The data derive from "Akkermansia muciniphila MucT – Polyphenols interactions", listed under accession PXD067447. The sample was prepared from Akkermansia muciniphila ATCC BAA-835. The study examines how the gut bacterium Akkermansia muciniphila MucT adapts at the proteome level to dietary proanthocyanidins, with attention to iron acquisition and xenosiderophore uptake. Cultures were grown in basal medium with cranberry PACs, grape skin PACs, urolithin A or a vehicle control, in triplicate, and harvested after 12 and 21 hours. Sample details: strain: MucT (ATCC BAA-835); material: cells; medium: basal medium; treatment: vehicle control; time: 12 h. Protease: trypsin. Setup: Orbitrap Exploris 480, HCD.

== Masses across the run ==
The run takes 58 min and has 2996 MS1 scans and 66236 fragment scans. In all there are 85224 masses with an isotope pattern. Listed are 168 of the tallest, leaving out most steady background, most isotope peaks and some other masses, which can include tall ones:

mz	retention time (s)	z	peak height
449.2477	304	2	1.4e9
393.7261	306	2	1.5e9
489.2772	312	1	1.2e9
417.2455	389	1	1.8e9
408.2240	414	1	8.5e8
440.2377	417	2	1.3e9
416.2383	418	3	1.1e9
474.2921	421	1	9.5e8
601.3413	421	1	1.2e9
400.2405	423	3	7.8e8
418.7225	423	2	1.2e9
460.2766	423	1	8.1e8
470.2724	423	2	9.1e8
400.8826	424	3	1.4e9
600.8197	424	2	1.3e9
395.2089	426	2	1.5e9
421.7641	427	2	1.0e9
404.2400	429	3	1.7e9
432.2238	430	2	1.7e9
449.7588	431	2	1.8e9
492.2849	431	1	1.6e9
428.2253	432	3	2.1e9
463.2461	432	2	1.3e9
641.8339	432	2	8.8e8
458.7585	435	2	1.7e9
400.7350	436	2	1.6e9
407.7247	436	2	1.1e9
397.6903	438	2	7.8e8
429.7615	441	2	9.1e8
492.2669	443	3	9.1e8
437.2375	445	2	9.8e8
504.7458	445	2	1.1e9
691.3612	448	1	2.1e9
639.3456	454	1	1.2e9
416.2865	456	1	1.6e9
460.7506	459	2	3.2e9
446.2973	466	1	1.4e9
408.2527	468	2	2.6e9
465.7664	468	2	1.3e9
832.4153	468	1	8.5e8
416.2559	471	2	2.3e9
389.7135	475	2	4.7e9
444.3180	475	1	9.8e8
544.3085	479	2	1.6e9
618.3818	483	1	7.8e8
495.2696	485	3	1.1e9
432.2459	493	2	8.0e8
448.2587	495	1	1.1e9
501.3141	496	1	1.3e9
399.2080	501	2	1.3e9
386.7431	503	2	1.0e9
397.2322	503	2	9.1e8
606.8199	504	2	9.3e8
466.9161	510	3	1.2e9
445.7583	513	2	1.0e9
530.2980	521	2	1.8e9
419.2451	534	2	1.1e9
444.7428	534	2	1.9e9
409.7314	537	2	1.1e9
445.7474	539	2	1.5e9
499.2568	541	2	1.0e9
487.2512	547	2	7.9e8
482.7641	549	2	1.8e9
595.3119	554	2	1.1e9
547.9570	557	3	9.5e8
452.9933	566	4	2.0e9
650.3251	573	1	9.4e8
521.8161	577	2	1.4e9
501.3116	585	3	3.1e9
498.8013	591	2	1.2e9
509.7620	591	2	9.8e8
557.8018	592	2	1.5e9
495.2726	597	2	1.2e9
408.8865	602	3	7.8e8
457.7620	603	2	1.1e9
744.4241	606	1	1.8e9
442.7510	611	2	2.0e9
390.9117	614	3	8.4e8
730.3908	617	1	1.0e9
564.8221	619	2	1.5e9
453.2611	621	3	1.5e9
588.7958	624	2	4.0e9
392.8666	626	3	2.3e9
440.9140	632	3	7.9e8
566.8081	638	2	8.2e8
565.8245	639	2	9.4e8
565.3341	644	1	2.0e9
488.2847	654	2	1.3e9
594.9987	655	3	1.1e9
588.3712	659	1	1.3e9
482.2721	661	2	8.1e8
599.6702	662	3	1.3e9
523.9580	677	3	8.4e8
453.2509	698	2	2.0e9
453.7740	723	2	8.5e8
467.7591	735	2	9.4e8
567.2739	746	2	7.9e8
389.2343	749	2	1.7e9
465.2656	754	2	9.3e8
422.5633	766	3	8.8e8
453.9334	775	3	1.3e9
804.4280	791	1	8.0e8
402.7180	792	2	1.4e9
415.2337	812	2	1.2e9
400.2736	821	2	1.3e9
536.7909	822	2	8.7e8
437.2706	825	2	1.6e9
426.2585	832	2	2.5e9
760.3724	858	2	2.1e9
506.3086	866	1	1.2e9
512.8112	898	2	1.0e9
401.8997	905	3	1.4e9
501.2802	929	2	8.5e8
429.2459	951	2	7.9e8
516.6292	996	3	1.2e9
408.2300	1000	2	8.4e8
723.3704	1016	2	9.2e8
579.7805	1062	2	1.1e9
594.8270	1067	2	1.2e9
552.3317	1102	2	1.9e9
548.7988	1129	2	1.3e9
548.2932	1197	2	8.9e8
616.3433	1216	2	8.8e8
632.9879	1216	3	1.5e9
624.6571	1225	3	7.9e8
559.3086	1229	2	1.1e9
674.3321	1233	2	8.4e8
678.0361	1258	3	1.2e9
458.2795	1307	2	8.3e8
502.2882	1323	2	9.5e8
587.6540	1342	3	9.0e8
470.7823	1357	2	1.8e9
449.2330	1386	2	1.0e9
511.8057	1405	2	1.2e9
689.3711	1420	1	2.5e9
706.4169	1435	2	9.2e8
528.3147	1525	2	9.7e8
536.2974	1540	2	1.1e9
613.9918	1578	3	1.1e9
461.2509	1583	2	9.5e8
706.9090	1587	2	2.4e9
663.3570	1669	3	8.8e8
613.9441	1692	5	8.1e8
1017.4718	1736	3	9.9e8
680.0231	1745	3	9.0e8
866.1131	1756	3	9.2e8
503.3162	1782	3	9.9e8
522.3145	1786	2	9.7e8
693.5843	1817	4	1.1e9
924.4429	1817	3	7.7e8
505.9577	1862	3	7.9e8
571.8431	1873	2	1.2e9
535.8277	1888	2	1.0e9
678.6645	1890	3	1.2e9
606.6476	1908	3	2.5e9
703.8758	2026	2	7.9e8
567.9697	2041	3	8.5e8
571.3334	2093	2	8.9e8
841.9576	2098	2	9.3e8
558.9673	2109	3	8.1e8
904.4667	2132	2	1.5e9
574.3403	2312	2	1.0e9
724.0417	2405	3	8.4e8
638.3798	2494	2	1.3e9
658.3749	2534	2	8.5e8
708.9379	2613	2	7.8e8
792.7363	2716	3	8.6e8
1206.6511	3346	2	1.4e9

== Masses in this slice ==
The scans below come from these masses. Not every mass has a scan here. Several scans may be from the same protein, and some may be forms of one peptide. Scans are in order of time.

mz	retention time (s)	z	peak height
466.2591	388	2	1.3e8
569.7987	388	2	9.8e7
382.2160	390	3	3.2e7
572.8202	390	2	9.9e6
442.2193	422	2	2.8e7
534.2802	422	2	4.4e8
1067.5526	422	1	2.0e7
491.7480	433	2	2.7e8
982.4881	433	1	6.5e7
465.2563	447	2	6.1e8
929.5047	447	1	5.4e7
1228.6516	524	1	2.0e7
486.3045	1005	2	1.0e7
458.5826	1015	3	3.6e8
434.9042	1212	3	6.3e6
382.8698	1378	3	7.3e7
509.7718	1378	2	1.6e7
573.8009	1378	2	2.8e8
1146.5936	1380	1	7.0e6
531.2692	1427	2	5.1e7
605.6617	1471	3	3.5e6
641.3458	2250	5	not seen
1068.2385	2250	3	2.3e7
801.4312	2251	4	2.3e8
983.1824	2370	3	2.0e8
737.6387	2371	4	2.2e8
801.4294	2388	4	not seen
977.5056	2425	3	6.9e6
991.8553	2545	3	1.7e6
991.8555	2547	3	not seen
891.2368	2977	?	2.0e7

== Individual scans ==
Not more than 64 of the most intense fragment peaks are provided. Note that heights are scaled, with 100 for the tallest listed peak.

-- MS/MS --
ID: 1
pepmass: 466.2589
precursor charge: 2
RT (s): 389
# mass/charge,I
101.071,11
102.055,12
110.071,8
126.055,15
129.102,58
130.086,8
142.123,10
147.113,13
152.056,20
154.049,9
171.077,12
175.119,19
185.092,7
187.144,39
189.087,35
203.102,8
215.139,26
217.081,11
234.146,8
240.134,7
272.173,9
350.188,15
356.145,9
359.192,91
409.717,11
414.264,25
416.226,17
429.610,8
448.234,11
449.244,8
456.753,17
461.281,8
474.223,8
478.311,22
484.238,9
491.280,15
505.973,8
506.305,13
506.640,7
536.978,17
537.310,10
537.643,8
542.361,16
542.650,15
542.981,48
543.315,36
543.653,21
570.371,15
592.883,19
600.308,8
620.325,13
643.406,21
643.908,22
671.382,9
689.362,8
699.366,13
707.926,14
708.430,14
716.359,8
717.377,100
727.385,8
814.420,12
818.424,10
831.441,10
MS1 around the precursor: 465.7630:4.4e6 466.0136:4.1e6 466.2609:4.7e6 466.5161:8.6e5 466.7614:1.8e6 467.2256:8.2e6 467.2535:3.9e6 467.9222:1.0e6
Peak annotations: immonium E = 102.055, y1-H2O = 129.102, y1-NH3 = 130.086, y1 = 147.113, a2 = 187.144, b2 = 215.139, y2 = 234.146, y6-H2O++ = 350.188, int. PEE = 356.145, y6++ = 359.192, y7++ = 409.717, int. EEKS = 474.223, int. PEEK = 484.238, y4 = 491.280, y5 = 620.325, y6-H2O = 699.366, y6 = 717.377, y7 = 818.424
Peptide call: ITPEEKSK [very high]
From: Small ribosomal subunit protein uS12 (rpsL, B2UMU4)

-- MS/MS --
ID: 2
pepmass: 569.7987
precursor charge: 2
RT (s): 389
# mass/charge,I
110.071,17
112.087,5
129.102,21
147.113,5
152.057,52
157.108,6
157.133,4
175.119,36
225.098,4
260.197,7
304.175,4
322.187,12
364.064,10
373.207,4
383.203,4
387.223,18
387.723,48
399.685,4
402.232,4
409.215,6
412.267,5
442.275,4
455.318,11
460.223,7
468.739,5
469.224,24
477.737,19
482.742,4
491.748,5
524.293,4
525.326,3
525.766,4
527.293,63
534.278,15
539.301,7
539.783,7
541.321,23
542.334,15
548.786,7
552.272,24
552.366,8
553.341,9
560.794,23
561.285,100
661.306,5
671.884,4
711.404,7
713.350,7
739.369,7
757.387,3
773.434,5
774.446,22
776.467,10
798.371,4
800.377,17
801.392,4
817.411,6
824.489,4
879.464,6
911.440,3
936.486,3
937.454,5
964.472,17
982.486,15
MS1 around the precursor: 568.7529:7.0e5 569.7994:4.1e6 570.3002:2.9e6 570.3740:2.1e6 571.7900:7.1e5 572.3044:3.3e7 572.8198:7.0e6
Peak annotations: immonium H = 110.071, immonium R-NH3 = 112.087, y1-H2O = 157.108, a2 = 157.133, y1 = 175.119, int. HS = 225.098, b3-H2O = 304.175, b3 = 322.187, b4 = 409.215, y7-NH3++ = 469.224, y7++ = 477.737, b8++ = 482.742, y8-NH3++ = 525.766, y8++ = 534.278, y4-NH3 = 539.301, precursor-H2O++ = 560.794, precursor-NH3++ = 561.285, y5-NH3 = 713.350, y6-NH3 = 800.377, y6 = 817.411, a8 = 936.486, b8 = 964.472
Peptide call: ALHSC[Propionamide]PQRR [moderate]
From: Small ribosomal subunit protein uS12 (rpsL, B2UMU4), if the peptide is right

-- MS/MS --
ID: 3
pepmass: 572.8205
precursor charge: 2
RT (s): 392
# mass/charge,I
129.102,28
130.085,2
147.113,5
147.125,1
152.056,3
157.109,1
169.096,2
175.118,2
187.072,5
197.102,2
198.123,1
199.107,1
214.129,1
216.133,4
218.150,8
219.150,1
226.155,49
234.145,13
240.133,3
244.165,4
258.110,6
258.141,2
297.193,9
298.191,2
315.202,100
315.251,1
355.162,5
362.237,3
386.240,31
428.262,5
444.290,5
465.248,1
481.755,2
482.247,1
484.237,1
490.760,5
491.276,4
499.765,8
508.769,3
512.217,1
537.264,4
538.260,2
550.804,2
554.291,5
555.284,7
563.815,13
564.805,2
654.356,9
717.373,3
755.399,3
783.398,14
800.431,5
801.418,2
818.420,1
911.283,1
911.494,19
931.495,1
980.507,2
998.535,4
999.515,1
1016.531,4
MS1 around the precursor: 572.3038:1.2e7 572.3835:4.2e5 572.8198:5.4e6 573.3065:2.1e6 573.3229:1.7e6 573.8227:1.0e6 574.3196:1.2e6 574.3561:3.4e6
Against scan 1, this peptide measures about 213.12 Da heavier. The peaks in common include scan 1's y1, y2, y4, y6 and y7. Shifted by that mass: that scan's b2 to 428.262 (b4 here).
Peak annotations: y1-H2O = 129.102, y1-NH3 = 130.085, y1 = 147.113, b2-NH3 = 197.102, b2 = 214.129, y2-H2O = 216.133, y2 = 234.145, y3 = 362.237, b4 = 428.262, int. PEEK = 484.237, b9-H2O++ = 490.760, y4 = 491.276, b9++ = 499.765, precursor-H2O++ = 563.815, b6 = 654.356, y6 = 717.373, a7 = 755.399, b7 = 783.398, y7 = 818.420, b8 = 911.494, y8 = 931.495, b9-H2O = 980.507, b9 = 998.535
Peptide call: GRITPEEKSK [very high]
From: Small ribosomal subunit protein uS12 (rpsL, B2UMU4)

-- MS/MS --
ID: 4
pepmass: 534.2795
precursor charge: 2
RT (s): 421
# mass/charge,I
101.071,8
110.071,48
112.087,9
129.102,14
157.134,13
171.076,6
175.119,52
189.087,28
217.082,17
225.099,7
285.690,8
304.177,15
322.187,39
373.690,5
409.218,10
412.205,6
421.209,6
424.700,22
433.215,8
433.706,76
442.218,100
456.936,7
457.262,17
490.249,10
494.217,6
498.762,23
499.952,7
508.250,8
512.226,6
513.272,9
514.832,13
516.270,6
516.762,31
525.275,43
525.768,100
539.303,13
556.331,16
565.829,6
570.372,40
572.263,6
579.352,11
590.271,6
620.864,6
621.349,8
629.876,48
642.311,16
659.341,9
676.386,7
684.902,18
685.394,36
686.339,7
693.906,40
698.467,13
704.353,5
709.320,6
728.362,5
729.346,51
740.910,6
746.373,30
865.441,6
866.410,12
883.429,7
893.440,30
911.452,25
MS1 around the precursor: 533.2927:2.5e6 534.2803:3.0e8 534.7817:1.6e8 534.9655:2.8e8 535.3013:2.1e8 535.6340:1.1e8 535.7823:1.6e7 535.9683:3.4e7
Peak annotations: immonium Q = 101.071, immonium H = 110.071, immonium R-NH3 = 112.087, a2 = 157.134, y1 = 175.119, int. HS = 225.099, b3-H2O = 304.177, b3 = 322.187, y6++ = 373.690, b4 = 409.218, y7-H2O++ = 433.215, y7-NH3++ = 433.706, y7++ = 442.218, y8-NH3++ = 490.249, b5-H2O = 494.217, y8++ = 498.762, b5 = 512.226, precursor-H2O++ = 525.275, precursor-NH3++ = 525.768, y4-NH3 = 539.303, y4 = 556.331, y5-NH3 = 642.311, y5 = 659.341, y6-H2O = 728.362, y6-NH3 = 729.346, y6 = 746.373, a8 = 865.441, y7-NH3 = 866.410, y7 = 883.429, b8 = 893.440
Peptide call: ALHSCPQRR [very high]
From: Small ribosomal subunit protein uS12 (rpsL, B2UMU4)

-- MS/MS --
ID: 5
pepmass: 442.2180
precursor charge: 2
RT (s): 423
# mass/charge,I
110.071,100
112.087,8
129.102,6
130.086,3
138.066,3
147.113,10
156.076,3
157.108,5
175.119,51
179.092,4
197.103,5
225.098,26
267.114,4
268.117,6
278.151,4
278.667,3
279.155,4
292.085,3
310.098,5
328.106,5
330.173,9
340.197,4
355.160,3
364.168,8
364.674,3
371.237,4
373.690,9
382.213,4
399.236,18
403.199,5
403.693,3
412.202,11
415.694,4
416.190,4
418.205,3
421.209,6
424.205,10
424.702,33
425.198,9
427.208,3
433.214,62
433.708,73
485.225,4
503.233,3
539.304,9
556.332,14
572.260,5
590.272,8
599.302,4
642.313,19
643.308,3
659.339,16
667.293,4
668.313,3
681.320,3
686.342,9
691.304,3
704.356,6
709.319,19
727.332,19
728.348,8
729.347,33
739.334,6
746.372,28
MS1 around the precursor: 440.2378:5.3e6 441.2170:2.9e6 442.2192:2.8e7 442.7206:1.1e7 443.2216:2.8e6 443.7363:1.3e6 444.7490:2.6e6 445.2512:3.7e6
Against scan 4, the neutral mass is about 184.12 Da lighter. The two peak together, so the shorter may have broken off the longer in the ion source. The peaks in common include scan 4's y1, y4, y5, y6 and y6++. Shifted by that mass: that scan's b4 to 225.098 (b2 here), b5 to 328.106 (b3 here), b8 to 709.319 (b6 here).
Peak annotations: immonium H = 110.071, immonium R-NH3 = 112.087, y1-H2O = 157.108, y1 = 175.119, a2 = 197.103, b2 = 225.098, y4++ = 278.667, b3-H2O = 310.098, b3 = 328.106, y5++ = 330.173, b6++ = 355.160, y6++ = 373.690, precursor-H2O++ = 433.214, precursor-NH3++ = 433.708, int. CPQR = 485.225, y4-NH3 = 539.304, y4 = 556.332, y5-NH3 = 642.313, y5 = 659.339, a6 = 681.320, b6-H2O = 691.304, b6 = 709.319, y6-NH3 = 729.347, y6 = 746.372
Peptide call: HSCPQRR [high]
From: Small ribosomal subunit protein uS12 (rpsL, B2UMU4)

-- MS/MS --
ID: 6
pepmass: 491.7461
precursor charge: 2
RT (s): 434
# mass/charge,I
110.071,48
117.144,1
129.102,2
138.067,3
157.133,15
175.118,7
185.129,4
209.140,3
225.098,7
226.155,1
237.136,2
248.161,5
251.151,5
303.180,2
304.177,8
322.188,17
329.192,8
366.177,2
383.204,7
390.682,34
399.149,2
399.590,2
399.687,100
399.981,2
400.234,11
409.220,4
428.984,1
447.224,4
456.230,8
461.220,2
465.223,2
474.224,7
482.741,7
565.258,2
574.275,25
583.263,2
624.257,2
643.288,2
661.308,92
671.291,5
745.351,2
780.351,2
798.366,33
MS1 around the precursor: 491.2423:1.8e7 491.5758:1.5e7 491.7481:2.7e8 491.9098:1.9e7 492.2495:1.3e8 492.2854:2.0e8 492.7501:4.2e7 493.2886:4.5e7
Relative to scan 4, the neutral mass is about 85.07 Da lighter. The peaks in common include that scan's b3, b4 and y1. Shifted by that mass, divided by the ion's charge: scan 4's y5 to 574.275 (y4 here), y6 to 661.308 (y5 here), y7 to 798.366 (y6 here), y7++ to 399.687 (y6++ here), y8++ to 456.230 (y7++ here).
Peak annotations: immonium H = 110.071, a2 = 157.133, y1 = 175.118, b2 = 185.129, int. HS = 225.098, int. LH = 251.151, y2 = 303.180, b3-H2O = 304.177, b3 = 322.188, y3-NH3 = 383.204, y6-H2O++ = 390.682, y6++ = 399.687, y3 = 400.234, b4 = 409.220, y7-H2O++ = 447.224, y7++ = 456.230, precursor-H2O++ = 482.741, b5-H2O = 565.258, y4 = 574.275, b5 = 583.263, y5 = 661.308, y6-H2O = 780.351, y6 = 798.366
Peptide call: ALHSC[Propionamide]PQR [high]
From: Small ribosomal subunit protein uS12 (rpsL, B2UMU4)

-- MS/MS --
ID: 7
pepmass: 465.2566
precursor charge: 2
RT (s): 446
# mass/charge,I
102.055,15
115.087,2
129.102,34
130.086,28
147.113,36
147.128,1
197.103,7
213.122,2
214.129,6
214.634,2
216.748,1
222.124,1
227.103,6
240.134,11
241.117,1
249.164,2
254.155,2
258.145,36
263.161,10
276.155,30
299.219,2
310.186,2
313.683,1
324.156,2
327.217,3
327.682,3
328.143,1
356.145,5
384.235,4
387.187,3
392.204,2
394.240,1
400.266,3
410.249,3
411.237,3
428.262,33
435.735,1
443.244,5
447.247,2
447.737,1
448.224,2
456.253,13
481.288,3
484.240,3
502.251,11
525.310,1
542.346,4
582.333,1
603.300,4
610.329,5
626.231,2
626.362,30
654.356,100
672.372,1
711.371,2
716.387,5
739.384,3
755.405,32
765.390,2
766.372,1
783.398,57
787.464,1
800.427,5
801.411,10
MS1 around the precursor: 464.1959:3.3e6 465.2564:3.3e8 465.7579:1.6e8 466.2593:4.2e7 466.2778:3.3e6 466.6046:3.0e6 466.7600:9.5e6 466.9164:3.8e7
Relative to scan 3, the neutral mass is about 215.13 Da lighter. Shared peaks include scan 3's b2, b4, b6, b7 and y1. Shifted by that mass, divided by the ion's charge: scan 3's b9++ to 392.204 (b7++ here), y4 to 276.155 (y2 here), y6 to 502.251 (y4 here), y7 to 603.300 (y5 here).
Peak annotations: immonium E = 102.055, y1-H2O = 129.102, y1-NH3 = 130.086, y1 = 147.113, b2-NH3 = 197.103, b2 = 214.129, b4++ = 214.634, int. PE = 227.103, b5-H2O++ = 254.155, y2-H2O = 258.145, b5++ = 263.161, y2 = 276.155, a3 = 299.219, b3-NH3 = 310.186, b3 = 327.217, b6++ = 327.682, int. PEE = 356.145, y3-H2O = 387.187, b7++ = 392.204, a4 = 400.266, b4-H2O = 410.249, b4-NH3 = 411.237, b4 = 428.262, precursor-H2O++ = 456.253, y4-H2O = 484.240, y4 = 502.251, b5 = 525.310, y5 = 603.300, a6 = 626.362, b6 = 654.356, y6 = 716.387, a7 = 755.405, b7-H2O = 765.390, b7-NH3 = 766.372, b7 = 783.398
Peptide call: GRITPEEK [very high]
From: Small ribosomal subunit protein uS12 (rpsL, B2UMU4)

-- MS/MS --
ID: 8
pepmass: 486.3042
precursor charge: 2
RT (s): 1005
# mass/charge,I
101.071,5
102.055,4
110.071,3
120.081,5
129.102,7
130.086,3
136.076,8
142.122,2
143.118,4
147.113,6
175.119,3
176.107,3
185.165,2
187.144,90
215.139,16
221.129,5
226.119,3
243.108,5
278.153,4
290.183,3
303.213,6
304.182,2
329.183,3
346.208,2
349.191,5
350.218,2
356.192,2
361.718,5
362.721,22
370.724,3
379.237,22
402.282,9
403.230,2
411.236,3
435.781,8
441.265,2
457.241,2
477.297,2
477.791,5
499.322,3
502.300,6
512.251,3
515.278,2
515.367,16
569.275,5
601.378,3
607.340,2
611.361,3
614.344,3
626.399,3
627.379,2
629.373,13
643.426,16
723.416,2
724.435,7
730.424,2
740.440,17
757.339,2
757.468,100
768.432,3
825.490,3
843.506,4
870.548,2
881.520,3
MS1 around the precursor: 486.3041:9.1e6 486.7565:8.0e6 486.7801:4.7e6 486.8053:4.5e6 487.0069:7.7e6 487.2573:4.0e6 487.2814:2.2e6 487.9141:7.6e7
Peak annotations: immonium Q = 101.071, y1-H2O = 129.102, y1-NH3 = 130.086, y1 = 147.113, a2 = 187.144, b2 = 215.139, int. NQ = 243.108, y2 = 303.213, b3 = 329.183, int. INQ = 356.192, y6-NH3++ = 370.724, y6++ = 379.237, y3 = 402.282, y7++ = 435.781, b4 = 457.241, precursor-H2O++ = 477.297, precursor-NH3++ = 477.791, y4 = 515.367, y5-NH3 = 626.399, y5 = 643.426, y6-NH3 = 740.440, y6 = 757.468, b7 = 825.490, y7 = 870.548
Peptide call: TINQLVRK [very high]
From: Small ribosomal subunit protein uS12 (rpsL, B2UMU4)

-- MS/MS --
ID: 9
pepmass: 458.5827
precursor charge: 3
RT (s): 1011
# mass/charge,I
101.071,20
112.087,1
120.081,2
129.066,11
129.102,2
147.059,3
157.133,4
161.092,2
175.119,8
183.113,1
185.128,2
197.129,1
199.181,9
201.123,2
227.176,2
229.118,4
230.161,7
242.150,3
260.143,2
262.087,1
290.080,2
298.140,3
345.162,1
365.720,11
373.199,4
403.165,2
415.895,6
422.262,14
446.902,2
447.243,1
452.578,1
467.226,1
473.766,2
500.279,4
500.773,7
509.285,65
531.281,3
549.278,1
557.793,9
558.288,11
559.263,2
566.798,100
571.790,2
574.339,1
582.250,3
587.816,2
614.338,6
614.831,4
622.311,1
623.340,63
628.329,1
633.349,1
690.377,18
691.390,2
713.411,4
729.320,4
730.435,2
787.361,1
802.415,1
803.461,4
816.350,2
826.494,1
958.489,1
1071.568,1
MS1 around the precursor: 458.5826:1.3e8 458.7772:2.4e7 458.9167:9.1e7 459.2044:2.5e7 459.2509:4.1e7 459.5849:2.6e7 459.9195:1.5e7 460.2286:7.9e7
Peak annotations: a2 = 101.071, immonium R-NH3 = 112.087, b2 = 129.066, int. AL-CO = 157.133, y1 = 175.119, int. AL = 185.128, int. LD-CO = 201.123, int. LD = 229.118, y3++ = 230.161, b3 = 242.150, int. DC[Propionamide]-CO = 262.087, int. DC[Propionamide] = 290.080, int. C[Propionamide]LG = 345.162, y6++ = 365.720, int. LDC[Propionamide] = 403.165, y10+++ = 415.895, y7++ = 422.262, precursor-H2O+++ = 452.578, y8-H2O++ = 500.279, y8-NH3++ = 500.773, y8++ = 509.285, y9-H2O++ = 557.793, y9-NH3++ = 558.288, y9++ = 566.798, y4 = 574.339, y10-H2O++ = 614.338, y10-NH3++ = 614.831, y10++ = 623.340, y6-NH3 = 713.411, y6 = 730.435, y7-NH3 = 826.494
Peptide call: GALDC[Propionamide]LGVDKRR [moderate]
From: Small ribosomal subunit protein uS12 (rpsL, B2UMU4), if the peptide is right

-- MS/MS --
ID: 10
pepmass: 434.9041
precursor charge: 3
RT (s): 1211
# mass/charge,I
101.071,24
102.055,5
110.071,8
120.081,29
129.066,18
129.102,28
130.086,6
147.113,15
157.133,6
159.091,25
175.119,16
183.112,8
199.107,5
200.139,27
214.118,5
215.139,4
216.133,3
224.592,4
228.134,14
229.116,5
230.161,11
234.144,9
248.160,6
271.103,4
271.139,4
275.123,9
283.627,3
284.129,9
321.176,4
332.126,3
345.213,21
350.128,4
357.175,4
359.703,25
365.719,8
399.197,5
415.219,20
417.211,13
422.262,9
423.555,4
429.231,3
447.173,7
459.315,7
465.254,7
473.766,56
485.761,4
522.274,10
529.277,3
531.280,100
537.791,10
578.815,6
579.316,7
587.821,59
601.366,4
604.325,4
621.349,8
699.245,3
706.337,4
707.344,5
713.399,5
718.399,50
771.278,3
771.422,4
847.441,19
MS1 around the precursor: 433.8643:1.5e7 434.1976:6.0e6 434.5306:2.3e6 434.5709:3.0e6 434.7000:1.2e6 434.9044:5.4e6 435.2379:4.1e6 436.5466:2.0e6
Peak annotations: a2 = 101.071, b2 = 129.066, y1 = 175.119, int. LD = 229.116, y3++ = 230.161, int. LDC = 332.126, b4 = 357.175, y6++ = 365.719, y7++ = 422.262, precursor-NH3+++ = 429.231, y3 = 459.315, y8-NH3++ = 465.254, y8++ = 473.766, y9-H2O++ = 522.274, y9++ = 531.280, y10-H2O++ = 578.815, y10-H2O++ isotope = 579.316, y10++ = 587.821, y6-NH3 = 713.399
Peptide call: GALDCLGVDKRR [very high]
From: Small ribosomal subunit protein uS12 (rpsL, B2UMU4)

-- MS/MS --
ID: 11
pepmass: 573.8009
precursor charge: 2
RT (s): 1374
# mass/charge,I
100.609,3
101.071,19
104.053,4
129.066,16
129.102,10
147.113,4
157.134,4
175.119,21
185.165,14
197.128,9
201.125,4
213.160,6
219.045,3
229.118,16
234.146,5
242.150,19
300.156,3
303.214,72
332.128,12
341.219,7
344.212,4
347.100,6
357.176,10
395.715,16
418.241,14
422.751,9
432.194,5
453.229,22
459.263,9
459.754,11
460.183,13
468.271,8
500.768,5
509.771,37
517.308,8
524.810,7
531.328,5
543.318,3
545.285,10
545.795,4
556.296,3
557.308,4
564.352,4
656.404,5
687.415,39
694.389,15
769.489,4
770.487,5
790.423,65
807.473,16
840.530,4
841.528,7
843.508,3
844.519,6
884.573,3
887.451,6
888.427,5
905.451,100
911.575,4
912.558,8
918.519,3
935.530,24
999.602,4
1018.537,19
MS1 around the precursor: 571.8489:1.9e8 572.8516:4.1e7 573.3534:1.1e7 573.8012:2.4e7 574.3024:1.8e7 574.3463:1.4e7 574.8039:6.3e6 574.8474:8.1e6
Against scan 10, this peptide measures about 156.10 Da lighter. Shared peaks include scan 10's b2, b4 and y1. Moved by the same mass, divided by the ion's charge: scan 10's y3 to 303.214 (y2 here), y7++ to 344.212 (y6++ here), y8++ to 395.715 (y7++ here), y9++ to 453.229 (y8++ here), y10++ to 509.771 (y9++ here).
Peak annotations: a2 = 101.071, b2 = 129.066, y1 = 175.119, int. LD-CO = 201.125, int. DC = 219.045, int. LD = 229.118, b3 = 242.150, int. ALD = 300.156, y2 = 303.214, int. LDC = 332.128, y6++ = 344.212, b4 = 357.176, y7++ = 395.715, y3 = 418.241, a5 = 432.194, y8++ = 453.229, b5 = 460.183, y9-H2O++ = 500.768, y9++ = 509.771, y4 = 517.308, y10++ = 545.285, y5-NH3 = 557.308, y6 = 687.415, y7 = 790.423, y8-NH3 = 888.427, y8 = 905.451, y9 = 1018.537
Peptide call: GALDCLGVDKR [very high]
From: Small ribosomal subunit protein uS12 (rpsL, B2UMU4)
Probable co-eluting peptide: VIQLYLKDR, charge 2, m/z 574.35; its peaks: b2 = 213.160, b3 = 341.219, y4 = 531.328, y5 = 694.389, y6 = 807.473, y7 = 935.530

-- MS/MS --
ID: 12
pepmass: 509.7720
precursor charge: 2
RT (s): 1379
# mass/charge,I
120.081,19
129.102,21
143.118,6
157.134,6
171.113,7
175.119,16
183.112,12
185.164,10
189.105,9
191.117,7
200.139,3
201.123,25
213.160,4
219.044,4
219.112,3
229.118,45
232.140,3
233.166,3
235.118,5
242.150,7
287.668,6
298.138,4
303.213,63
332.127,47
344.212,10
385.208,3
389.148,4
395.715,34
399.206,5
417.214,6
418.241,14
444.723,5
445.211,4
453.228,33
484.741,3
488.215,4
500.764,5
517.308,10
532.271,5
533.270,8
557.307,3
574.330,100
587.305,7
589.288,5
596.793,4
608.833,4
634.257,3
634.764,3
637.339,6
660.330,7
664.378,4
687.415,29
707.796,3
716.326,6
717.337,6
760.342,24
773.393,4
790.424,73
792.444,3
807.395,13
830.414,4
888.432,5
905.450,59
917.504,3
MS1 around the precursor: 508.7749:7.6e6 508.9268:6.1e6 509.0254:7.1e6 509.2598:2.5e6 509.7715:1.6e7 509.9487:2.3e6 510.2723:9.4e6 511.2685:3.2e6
Compared with scan 11, this peptide measures about 128.06 Da lighter. The two peak together, so the shorter may have broken off the longer in the ion source. The peaks in common include that scan's y3, y4, y6, y6++, y7, y7++, y8 and y8++. Moved by the same mass: scan 11's b4 to 229.118 (b2 here), b5 to 332.127 (b3 here).
Peak annotations: int. LG-CO = 143.118, int. LG = 171.113, y1 = 175.119, a2 = 201.123, int. DC = 219.044, b2 = 229.118, y5++ = 287.668, y2 = 303.213, b3 = 332.127, y6++ = 344.212, int. LGVD = 385.208, int. DCLG = 389.148, y7++ = 395.715, a4 = 417.214, y3 = 418.241, b4 = 445.211, y8++ = 453.228, precursor-H2O++ = 500.764, y4 = 517.308, y5-NH3 = 557.307, y5 = 574.330, y6 = 687.415, b7 = 716.326, y7-NH3 = 773.393, y7 = 790.424, y8 = 905.450
Peptide call: LDCLGVDKR [very high]
From: Small ribosomal subunit protein uS12 (rpsL, B2UMU4)

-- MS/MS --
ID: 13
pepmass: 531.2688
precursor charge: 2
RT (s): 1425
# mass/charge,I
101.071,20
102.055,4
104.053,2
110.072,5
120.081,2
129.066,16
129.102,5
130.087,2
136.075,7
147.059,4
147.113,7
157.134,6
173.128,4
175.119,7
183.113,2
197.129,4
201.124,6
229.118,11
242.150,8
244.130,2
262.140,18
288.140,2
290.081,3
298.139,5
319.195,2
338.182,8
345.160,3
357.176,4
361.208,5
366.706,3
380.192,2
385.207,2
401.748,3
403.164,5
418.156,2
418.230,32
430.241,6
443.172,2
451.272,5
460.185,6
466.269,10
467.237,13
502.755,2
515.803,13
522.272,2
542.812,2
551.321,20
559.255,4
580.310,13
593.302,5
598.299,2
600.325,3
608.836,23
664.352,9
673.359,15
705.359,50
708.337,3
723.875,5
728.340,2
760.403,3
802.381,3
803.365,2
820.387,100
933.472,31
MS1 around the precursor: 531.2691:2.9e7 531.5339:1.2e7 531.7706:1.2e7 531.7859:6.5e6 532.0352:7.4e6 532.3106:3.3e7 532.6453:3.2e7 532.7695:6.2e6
Compared with scan 11, the neutral mass is about 85.06 Da lighter. Shared peaks include that scan's b2, b3 and b4. Moved by the same mass, divided by the ion's charge: that scan's y7 to 705.359 (y6 here), y8 to 820.387 (y7 here), y9 to 933.472 (y8 here), y9++ to 467.237 (y8++ here), y10++ to 502.755 (y9++ here).
Peak annotations: a2 = 101.071, b2 = 129.066, y1-H2O = 129.102, y1-NH3 = 130.087, y1 = 147.113, int. LD-CO = 201.124, int. LD = 229.118, b3 = 242.150, y2-H2O = 244.130, y2 = 262.140, int. C[Propionamide]L = 288.140, int. DC[Propionamide] = 290.081, int. C[Propionamide]LG = 345.160, b4 = 357.176, y3 = 361.208, int. LGVD = 385.207, int. LDC[Propionamide] = 403.164, y4 = 418.230, int. DC[Propionamide]LG = 460.185, y8++ = 467.237, y9++ = 502.755, y6 = 705.359, y7-H2O = 802.381, y7-NH3 = 803.365, y7 = 820.387, y8 = 933.472
Peptide call: GALDC[Propionamide]LGVDK [moderate]
From: Small ribosomal subunit protein uS12 (rpsL, B2UMU4), if the peptide is right

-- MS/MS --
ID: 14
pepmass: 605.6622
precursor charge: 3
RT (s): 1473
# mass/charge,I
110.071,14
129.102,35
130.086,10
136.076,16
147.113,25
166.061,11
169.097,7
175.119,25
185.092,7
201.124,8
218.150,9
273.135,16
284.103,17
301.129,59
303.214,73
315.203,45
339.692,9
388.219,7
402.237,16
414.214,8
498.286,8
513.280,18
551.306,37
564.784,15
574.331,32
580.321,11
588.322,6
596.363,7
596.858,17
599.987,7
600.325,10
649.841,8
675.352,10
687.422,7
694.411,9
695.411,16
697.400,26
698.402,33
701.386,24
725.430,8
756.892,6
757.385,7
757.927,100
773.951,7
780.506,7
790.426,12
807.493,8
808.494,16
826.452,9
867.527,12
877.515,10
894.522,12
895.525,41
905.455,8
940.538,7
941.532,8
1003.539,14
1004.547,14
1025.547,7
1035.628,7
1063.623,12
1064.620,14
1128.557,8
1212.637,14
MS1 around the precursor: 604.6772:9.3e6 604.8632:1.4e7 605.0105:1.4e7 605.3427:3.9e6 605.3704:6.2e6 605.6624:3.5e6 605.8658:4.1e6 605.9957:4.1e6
Relative to scan 11, this peptide measures about 668.38 Da heavier. Shared peaks include scan 11's y1, y2, y6, y7 and y8. Shifted by that mass: that scan's b4 to 1025.547 (b9 here), b5 to 1128.557 (b10 here).
Peak annotations: immonium H = 110.071, immonium Y = 136.076, y1 = 175.119, a2 = 273.135, b2 = 301.129, y2 = 303.214, b3 = 414.214, b4 = 513.280, y15+++ = 551.306, b10++ = 564.784, y5 = 574.331, precursor-NH3+++ = 599.987, precursor-NH3+++ isotope = 600.325, b12++ = 649.841, y6 = 687.422, y13++ = 701.386, b14++ = 756.892, y14++ = 757.927, y7 = 790.426, y15++ = 826.452, y8 = 905.455, b9 = 1025.547, b10 = 1128.557
Peptide call: YHIVRGALDCLGVDKR [very high]
From: Small ribosomal subunit protein uS12 (rpsL, B2UMU4)
Probable co-eluting peptide: RLPMPVLSPAK, charge 2, m/z 604.86; its peaks: y1 = 147.113, y2 = 218.150, y3 = 315.203, y4 = 402.237, b4 = 498.286, b6 = 694.411, b7 = 807.493, b8 = 894.522

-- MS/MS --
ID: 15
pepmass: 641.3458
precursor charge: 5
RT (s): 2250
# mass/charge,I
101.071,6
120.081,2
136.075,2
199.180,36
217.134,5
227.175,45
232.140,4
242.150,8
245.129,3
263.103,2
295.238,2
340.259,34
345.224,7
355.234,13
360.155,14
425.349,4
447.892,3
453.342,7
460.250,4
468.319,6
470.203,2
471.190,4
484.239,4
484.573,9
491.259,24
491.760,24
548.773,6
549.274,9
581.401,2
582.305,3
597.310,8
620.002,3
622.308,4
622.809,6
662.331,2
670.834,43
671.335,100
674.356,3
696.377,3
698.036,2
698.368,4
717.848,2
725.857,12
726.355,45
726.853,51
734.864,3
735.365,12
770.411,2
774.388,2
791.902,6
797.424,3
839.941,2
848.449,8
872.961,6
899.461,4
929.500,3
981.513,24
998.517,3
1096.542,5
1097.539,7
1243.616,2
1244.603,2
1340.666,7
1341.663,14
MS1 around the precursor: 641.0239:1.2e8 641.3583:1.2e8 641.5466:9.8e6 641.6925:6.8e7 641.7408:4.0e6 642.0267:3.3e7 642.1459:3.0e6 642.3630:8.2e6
Peak annotations: immonium Q = 101.071, b2-NH3++ = 120.081, immonium Y = 136.075, b9-NH3++ = 491.259, b9-NH3++ isotope = 491.760, y16+++ = 582.305, y17+++ = 620.002, y18+++ = 674.356, y19+++ = 698.036, y19+++ isotope = 698.368, b7 = 770.411, y16++ = 872.961, b8 = 899.461, y17++ = 929.500, b9-NH3 = 981.513, b9 = 998.517
Peptide call: VRLTNGEEVIAYIGGEGHNLQEHSIVLVR [high]
From: Small ribosomal subunit protein uS12 (rpsL, B2UMU4)
Probable co-eluting peptide: LILIQPFDPSTVHDIGR, charge 3, m/z 641.02; its peaks: b2 = 227.175, y2 = 232.140, b3 = 340.259, y3 = 345.224, b4 = 453.342, y4 = 460.250, b5 = 581.401, y5 = 597.310, y6 = 696.377, y7 = 797.424, y10 = 1096.542, y12 = 1340.666

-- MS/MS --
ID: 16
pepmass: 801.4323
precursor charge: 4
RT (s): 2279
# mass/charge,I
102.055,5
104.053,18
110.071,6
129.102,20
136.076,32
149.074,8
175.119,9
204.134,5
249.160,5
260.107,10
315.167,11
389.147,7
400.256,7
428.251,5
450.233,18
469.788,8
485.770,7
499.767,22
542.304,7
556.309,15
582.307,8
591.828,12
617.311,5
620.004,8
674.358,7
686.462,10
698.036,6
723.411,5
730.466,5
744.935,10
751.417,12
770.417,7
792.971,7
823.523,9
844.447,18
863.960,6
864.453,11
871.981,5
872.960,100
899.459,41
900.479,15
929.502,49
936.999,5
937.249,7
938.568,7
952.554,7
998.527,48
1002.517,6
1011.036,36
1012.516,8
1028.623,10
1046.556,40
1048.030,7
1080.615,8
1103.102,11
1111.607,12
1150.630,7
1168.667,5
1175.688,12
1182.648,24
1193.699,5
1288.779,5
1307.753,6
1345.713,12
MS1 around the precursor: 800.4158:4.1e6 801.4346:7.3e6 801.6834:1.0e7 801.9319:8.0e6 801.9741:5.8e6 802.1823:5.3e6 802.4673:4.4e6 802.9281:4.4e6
Same neutral mass as scan 15, at another charge and at about the same time. Recurring here: scan 15's b8, b9, y16++, y16+++, y17++, y17+++, y18+++ and y19+++.
Peak annotations: immonium E = 102.055, immonium H = 110.071, immonium Y = 136.076, y1 = 175.119, b8++ = 450.233, b9++ = 499.767, b10++ = 556.309, y16+++ = 582.307, b11++ = 591.828, y17+++ = 620.004, y18+++ = 674.358, y6 = 686.462, y19+++ = 698.036, y13++ = 751.417, b7 = 770.417, y7 = 823.523, y15++ = 844.447, y16-H2O++ = 863.960, y16-NH3++ = 864.453, y16++ = 872.960, b8 = 899.459, y17++ = 929.502, y8 = 952.554, b9 = 998.527, y18-NH3++ = 1002.517, y18++ = 1011.036, y19++ = 1046.556, y9 = 1080.615, y20++ = 1103.102, b10 = 1111.607, y10-H2O = 1175.688, b11 = 1182.648, y10 = 1193.699, y11 = 1307.753, b12 = 1345.713
Peptide call: VRLTNGEEVIAYIGGEGHNLQEHSIVLVR [very high]
From: Small ribosomal subunit protein uS12 (rpsL, B2UMU4)
Probable co-eluting peptide: NSLLFQGISLINRK, charge 2, m/z 801.97; its peaks: b3 = 315.167, b4 = 428.251, y9 = 1028.623, y11 = 1288.779

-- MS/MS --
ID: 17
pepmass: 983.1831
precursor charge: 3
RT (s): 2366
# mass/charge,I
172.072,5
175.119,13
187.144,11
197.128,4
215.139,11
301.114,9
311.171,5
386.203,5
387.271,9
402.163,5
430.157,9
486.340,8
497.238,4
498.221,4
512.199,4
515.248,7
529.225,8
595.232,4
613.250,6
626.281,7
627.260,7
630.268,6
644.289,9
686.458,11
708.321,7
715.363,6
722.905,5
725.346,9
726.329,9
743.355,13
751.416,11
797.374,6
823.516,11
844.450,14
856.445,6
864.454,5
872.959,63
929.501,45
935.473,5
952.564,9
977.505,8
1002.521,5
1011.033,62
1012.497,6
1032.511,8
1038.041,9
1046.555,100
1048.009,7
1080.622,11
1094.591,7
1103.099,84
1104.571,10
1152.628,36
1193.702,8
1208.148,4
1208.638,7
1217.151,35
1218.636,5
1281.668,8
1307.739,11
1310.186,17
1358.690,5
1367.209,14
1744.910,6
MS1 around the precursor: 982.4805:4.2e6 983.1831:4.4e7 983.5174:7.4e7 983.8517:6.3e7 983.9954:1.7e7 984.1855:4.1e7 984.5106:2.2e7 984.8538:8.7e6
Against scan 15, this peptide measures about 255.17 Da lighter. The peaks in common include scan 15's y16++ and y17++. Moved by the same mass: that scan's b7 to 515.248 (b5 here), b8 to 644.289 (b6 here), b9 to 743.355 (b7 here).
Peak annotations: int. NG = 172.072, y1 = 175.119, a2 = 187.144, b2-H2O = 197.128, b2 = 215.139, int. NGE = 301.114, b3-H2O = 311.171, b4 = 386.203, y3 = 387.271, int. TNGE = 402.163, int. NGEE = 430.157, y4 = 486.340, b5-H2O = 497.238, b5-NH3 = 498.221, b5 = 515.248, b6-H2O = 626.281, b6-NH3 = 627.260, b6 = 644.289, y6 = 686.458, a7 = 715.363, y12++ = 722.905, b7-H2O = 725.346, b7-NH3 = 726.329, b7 = 743.355, y13++ = 751.416, y7 = 823.516, y15++ = 844.450, b8 = 856.445, y16-NH3++ = 864.454, y16++ = 872.959, y17++ = 929.501, y8 = 952.564, precursor-NH3+++ = 977.505, y18-NH3++ = 1002.521, y18++ = 1011.033, y19-NH3++ = 1038.041, y19++ = 1046.555, y9 = 1080.622, y20-NH3++ = 1094.591, y20++ = 1103.099, y21++ = 1152.628, y10 = 1193.702, y22-H2O++ = 1208.148, y22-NH3++ = 1208.638, y22++ = 1217.151, y23++ = 1281.668, y11 = 1307.739, y24++ = 1310.186, y25-NH3++ = 1358.690, y25++ = 1367.209, y16 = 1744.910
Peptide call: LTNGEEVIAYIGGEGHNLQEHSIVLVR [very high]
From: Small ribosomal subunit protein uS12 (rpsL, B2UMU4)

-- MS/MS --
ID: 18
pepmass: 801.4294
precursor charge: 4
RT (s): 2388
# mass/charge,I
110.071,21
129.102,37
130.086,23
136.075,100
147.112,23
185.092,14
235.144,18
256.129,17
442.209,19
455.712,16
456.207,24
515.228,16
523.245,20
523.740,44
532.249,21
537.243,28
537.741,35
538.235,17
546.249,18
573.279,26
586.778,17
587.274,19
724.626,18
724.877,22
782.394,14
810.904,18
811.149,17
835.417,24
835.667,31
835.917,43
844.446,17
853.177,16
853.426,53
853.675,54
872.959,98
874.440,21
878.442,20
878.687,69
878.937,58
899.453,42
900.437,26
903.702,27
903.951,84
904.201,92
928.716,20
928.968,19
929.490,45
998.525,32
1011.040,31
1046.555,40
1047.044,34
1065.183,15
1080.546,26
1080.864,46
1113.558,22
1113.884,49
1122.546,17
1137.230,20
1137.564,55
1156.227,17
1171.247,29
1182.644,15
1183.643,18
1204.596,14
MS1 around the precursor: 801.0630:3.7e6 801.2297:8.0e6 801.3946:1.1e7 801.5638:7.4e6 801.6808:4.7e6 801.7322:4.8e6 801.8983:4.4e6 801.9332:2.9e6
The same neutral mass as scan 15, at another charge, but 2 min later. Shared peaks include that scan's b8, b9, y16++ and y17++.
Peak annotations: immonium H = 110.071, immonium Y = 136.075, y15++ = 844.446, y16++ = 872.959, b8 = 899.453, y17++ = 929.490, b9 = 998.525, y18++ = 1011.040, y19++ = 1046.555, b11 = 1182.644, b11 isotope = 1183.643
Peptide call: VRLTNGEEVIAYIGGEGHNLQEHSIVLVR [high]
From: Small ribosomal subunit protein uS12 (rpsL, B2UMU4)

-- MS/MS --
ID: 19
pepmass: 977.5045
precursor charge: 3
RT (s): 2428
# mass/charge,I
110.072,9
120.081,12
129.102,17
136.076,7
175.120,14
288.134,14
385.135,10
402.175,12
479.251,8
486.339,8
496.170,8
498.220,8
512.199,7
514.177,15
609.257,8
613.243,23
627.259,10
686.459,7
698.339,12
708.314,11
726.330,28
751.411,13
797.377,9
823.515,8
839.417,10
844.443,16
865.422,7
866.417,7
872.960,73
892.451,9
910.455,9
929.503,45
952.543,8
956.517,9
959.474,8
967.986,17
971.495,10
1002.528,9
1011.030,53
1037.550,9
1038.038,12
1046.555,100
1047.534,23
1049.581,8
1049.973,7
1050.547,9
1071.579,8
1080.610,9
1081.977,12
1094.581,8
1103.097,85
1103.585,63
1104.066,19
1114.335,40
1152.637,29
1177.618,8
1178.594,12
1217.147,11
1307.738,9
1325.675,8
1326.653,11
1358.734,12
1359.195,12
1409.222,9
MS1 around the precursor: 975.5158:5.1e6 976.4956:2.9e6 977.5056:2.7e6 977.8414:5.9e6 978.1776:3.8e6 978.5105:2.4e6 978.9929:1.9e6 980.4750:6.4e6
Against scan 17, this peptide measures about 17.04 Da lighter. Recurring here: scan 17's y15++, y16++, y17++, y18++, y19++, y20++, y21++ and y22++. Moved by the same mass: that scan's b5 to 498.220, b6 to 627.259, b7 to 726.330, b8 to 839.417.
Peak annotations: immonium H = 110.072, immonium Y = 136.076, y1 = 175.120, int. TN[Ammonia-loss]GE = 385.135, y4 = 486.339, b5 = 498.220, b6-H2O = 609.257, b6 = 627.259, y6 = 686.459, a7 = 698.339, b7-H2O = 708.314, b7 = 726.330, y13++ = 751.411, y7 = 823.515, b8 = 839.417, y15++ = 844.443, y16++ = 872.960, b9-H2O = 892.451, b9 = 910.455, y17++ = 929.503, y8 = 952.543, precursor-H2O+++ = 971.495, y18-NH3++ = 1002.528, y18++ = 1011.030, y19-H2O++ = 1037.550, y19-NH3++ = 1038.038, y19++ = 1046.555, y9 = 1080.610, y20-NH3++ = 1094.581, y20++ = 1103.097, y21++ = 1152.637, y22++ = 1217.147, y11 = 1307.738, y26++ = 1409.222
Peptide call: LTN[Ammonia-loss]GEEVIAYIGGEGHNLQEHSIVLVR [moderate]
From: Small ribosomal subunit protein uS12 (rpsL, B2UMU4), if the peptide is right

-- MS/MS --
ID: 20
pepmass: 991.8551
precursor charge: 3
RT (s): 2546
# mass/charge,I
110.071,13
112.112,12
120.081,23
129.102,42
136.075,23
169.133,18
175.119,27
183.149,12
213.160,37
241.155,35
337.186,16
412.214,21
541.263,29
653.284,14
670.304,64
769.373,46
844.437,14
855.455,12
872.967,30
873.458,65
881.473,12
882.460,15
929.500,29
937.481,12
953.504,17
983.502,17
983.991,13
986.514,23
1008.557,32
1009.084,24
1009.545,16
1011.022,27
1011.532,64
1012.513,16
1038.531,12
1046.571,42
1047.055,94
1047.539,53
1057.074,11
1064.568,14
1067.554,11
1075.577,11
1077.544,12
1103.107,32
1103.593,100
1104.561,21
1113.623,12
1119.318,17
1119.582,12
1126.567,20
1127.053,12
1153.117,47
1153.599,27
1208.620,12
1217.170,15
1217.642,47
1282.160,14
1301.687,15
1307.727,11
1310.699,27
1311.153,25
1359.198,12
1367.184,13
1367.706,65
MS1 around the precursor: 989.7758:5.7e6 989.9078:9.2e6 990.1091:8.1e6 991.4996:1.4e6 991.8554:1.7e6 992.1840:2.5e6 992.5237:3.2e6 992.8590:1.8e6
Peak annotations: immonium H = 110.071, a1 = 112.112, immonium Y = 136.075, y1 = 175.119, a2 = 213.160, b2 = 241.155, b3-H2O = 337.186, b4 = 412.214, b5 = 541.263, b6-NH3 = 653.284, b6 = 670.304, b7 = 769.373, y15++ = 844.437, y16++ = 872.967, b8 = 882.460, y17++ = 929.500, b9 = 953.504, y18++ = 1011.022, y18++ isotope = 1011.532, y19++ = 1046.571, y20++ = 1103.107, y22-NH3++ = 1208.620, y22++ = 1217.170, y24-NH3++ = 1301.687, y11 = 1307.727, y25++ = 1367.184
Peptide call: [Delta:H(2)C(2)]-LTNGEEVIAYIGGEGHNLQEHSIVLVR [low]
From: Small ribosomal subunit protein uS12 (rpsL, B2UMU4), if the peptide is right

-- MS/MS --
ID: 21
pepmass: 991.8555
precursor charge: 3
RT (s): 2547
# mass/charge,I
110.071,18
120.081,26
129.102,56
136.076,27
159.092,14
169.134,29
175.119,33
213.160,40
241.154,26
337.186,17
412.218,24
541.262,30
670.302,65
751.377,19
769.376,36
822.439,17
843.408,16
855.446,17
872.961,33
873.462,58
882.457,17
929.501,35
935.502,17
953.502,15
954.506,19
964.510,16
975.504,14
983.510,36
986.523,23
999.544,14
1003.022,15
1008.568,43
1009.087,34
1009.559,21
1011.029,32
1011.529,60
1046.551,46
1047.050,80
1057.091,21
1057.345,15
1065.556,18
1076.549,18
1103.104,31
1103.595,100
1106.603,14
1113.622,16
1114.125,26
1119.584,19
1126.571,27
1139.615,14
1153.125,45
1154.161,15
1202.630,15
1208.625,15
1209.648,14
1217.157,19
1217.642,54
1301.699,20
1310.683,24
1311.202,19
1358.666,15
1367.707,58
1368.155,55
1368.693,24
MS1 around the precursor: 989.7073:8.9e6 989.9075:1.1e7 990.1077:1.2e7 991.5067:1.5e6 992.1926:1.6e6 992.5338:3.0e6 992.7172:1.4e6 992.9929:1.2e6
Peak annotations: immonium H = 110.071, immonium Y = 136.076, y1 = 175.119, a2 = 213.160, b2 = 241.154, b3-H2O = 337.186, b4 = 412.218, b5 = 541.262, b6 = 670.302, b7-H2O = 751.377, b7 = 769.376, y16++ = 872.961, y16++ isotope = 873.462, b8 = 882.457, y17++ = 929.501, b9 = 953.502, y18++ = 1011.029, y18++ isotope = 1011.529, y19++ = 1046.551, y19++ isotope = 1047.050, y20++ = 1103.104, y22-NH3++ = 1208.625, y22++ = 1217.157, y25-NH3++ = 1358.666
Peptide call: [Delta:H(2)C(2)]-LTNGEEVIAYIGGEGHNLQEHSIVLVR [low]
From: Small ribosomal subunit protein uS12 (rpsL, B2UMU4), if the peptide is right

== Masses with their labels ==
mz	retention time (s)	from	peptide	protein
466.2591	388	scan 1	ITPEEKSK	rpsL
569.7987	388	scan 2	ALHSC[Propionamide]PQRR (uncertain)	rpsL, if the peptide is right
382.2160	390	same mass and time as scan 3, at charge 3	GRITPEEKSK	rpsL
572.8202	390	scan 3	GRITPEEKSK	rpsL
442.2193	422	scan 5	HSCPQRR	rpsL
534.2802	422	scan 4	ALHSCPQRR	rpsL
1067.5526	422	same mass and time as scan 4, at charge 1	ALHSCPQRR	rpsL
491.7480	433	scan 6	ALHSC[Propionamide]PQR	rpsL
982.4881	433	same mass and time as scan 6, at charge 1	ALHSC[Propionamide]PQR	rpsL
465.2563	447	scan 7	GRITPEEK	rpsL
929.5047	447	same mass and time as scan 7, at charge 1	GRITPEEK	rpsL
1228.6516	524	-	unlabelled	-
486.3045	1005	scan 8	TINQLVRK	rpsL
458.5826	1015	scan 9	GALDC[Propionamide]LGVDKRR (uncertain)	rpsL, if the peptide is right
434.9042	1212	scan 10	GALDCLGVDKRR	rpsL
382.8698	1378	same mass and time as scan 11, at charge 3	GALDCLGVDKR	rpsL
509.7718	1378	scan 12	LDCLGVDKR	rpsL
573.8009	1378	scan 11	GALDCLGVDKR	rpsL
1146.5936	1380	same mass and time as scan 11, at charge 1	GALDCLGVDKR	rpsL
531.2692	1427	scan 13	GALDC[Propionamide]LGVDK (uncertain)	rpsL, if the peptide is right
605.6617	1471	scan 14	YHIVRGALDCLGVDKR	rpsL
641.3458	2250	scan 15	VRLTNGEEVIAYIGGEGHNLQEHSIVLVR	rpsL
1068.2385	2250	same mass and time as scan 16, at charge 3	VRLTNGEEVIAYIGGEGHNLQEHSIVLVR	rpsL
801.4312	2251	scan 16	VRLTNGEEVIAYIGGEGHNLQEHSIVLVR	rpsL
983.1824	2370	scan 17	LTNGEEVIAYIGGEGHNLQEHSIVLVR	rpsL
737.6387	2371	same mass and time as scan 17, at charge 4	LTNGEEVIAYIGGEGHNLQEHSIVLVR	rpsL
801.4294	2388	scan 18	VRLTNGEEVIAYIGGEGHNLQEHSIVLVR	rpsL
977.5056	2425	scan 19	LTN[Ammonia-loss]GEEVIAYIGGEGHNLQEHSIVLVR (uncertain)	rpsL, if the peptide is right
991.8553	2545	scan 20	[Delta:H(2)C(2)]-LTNGEEVIAYIGGEGHNLQEHSIVLVR (only a guess)	rpsL, if the peptide is right
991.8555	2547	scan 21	[Delta:H(2)C(2)]-LTNGEEVIAYIGGEGHNLQEHSIVLVR (only a guess)	rpsL, if the peptide is right
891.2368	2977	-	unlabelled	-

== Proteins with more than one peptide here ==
- Scans 1, 3, 4, 5, 6, 7, 8, 10, 11, 12, 14, 15, 16, 17 and 18: 13 peptides of Small ribosomal subunit protein uS12 (rpsL, B2UMU4). These scans cover residues 3-20, 23-31, 55-83 and 95-111 of its 127 residues. Scans 2, 9, 13, 19, 20 and 21 may belong here too.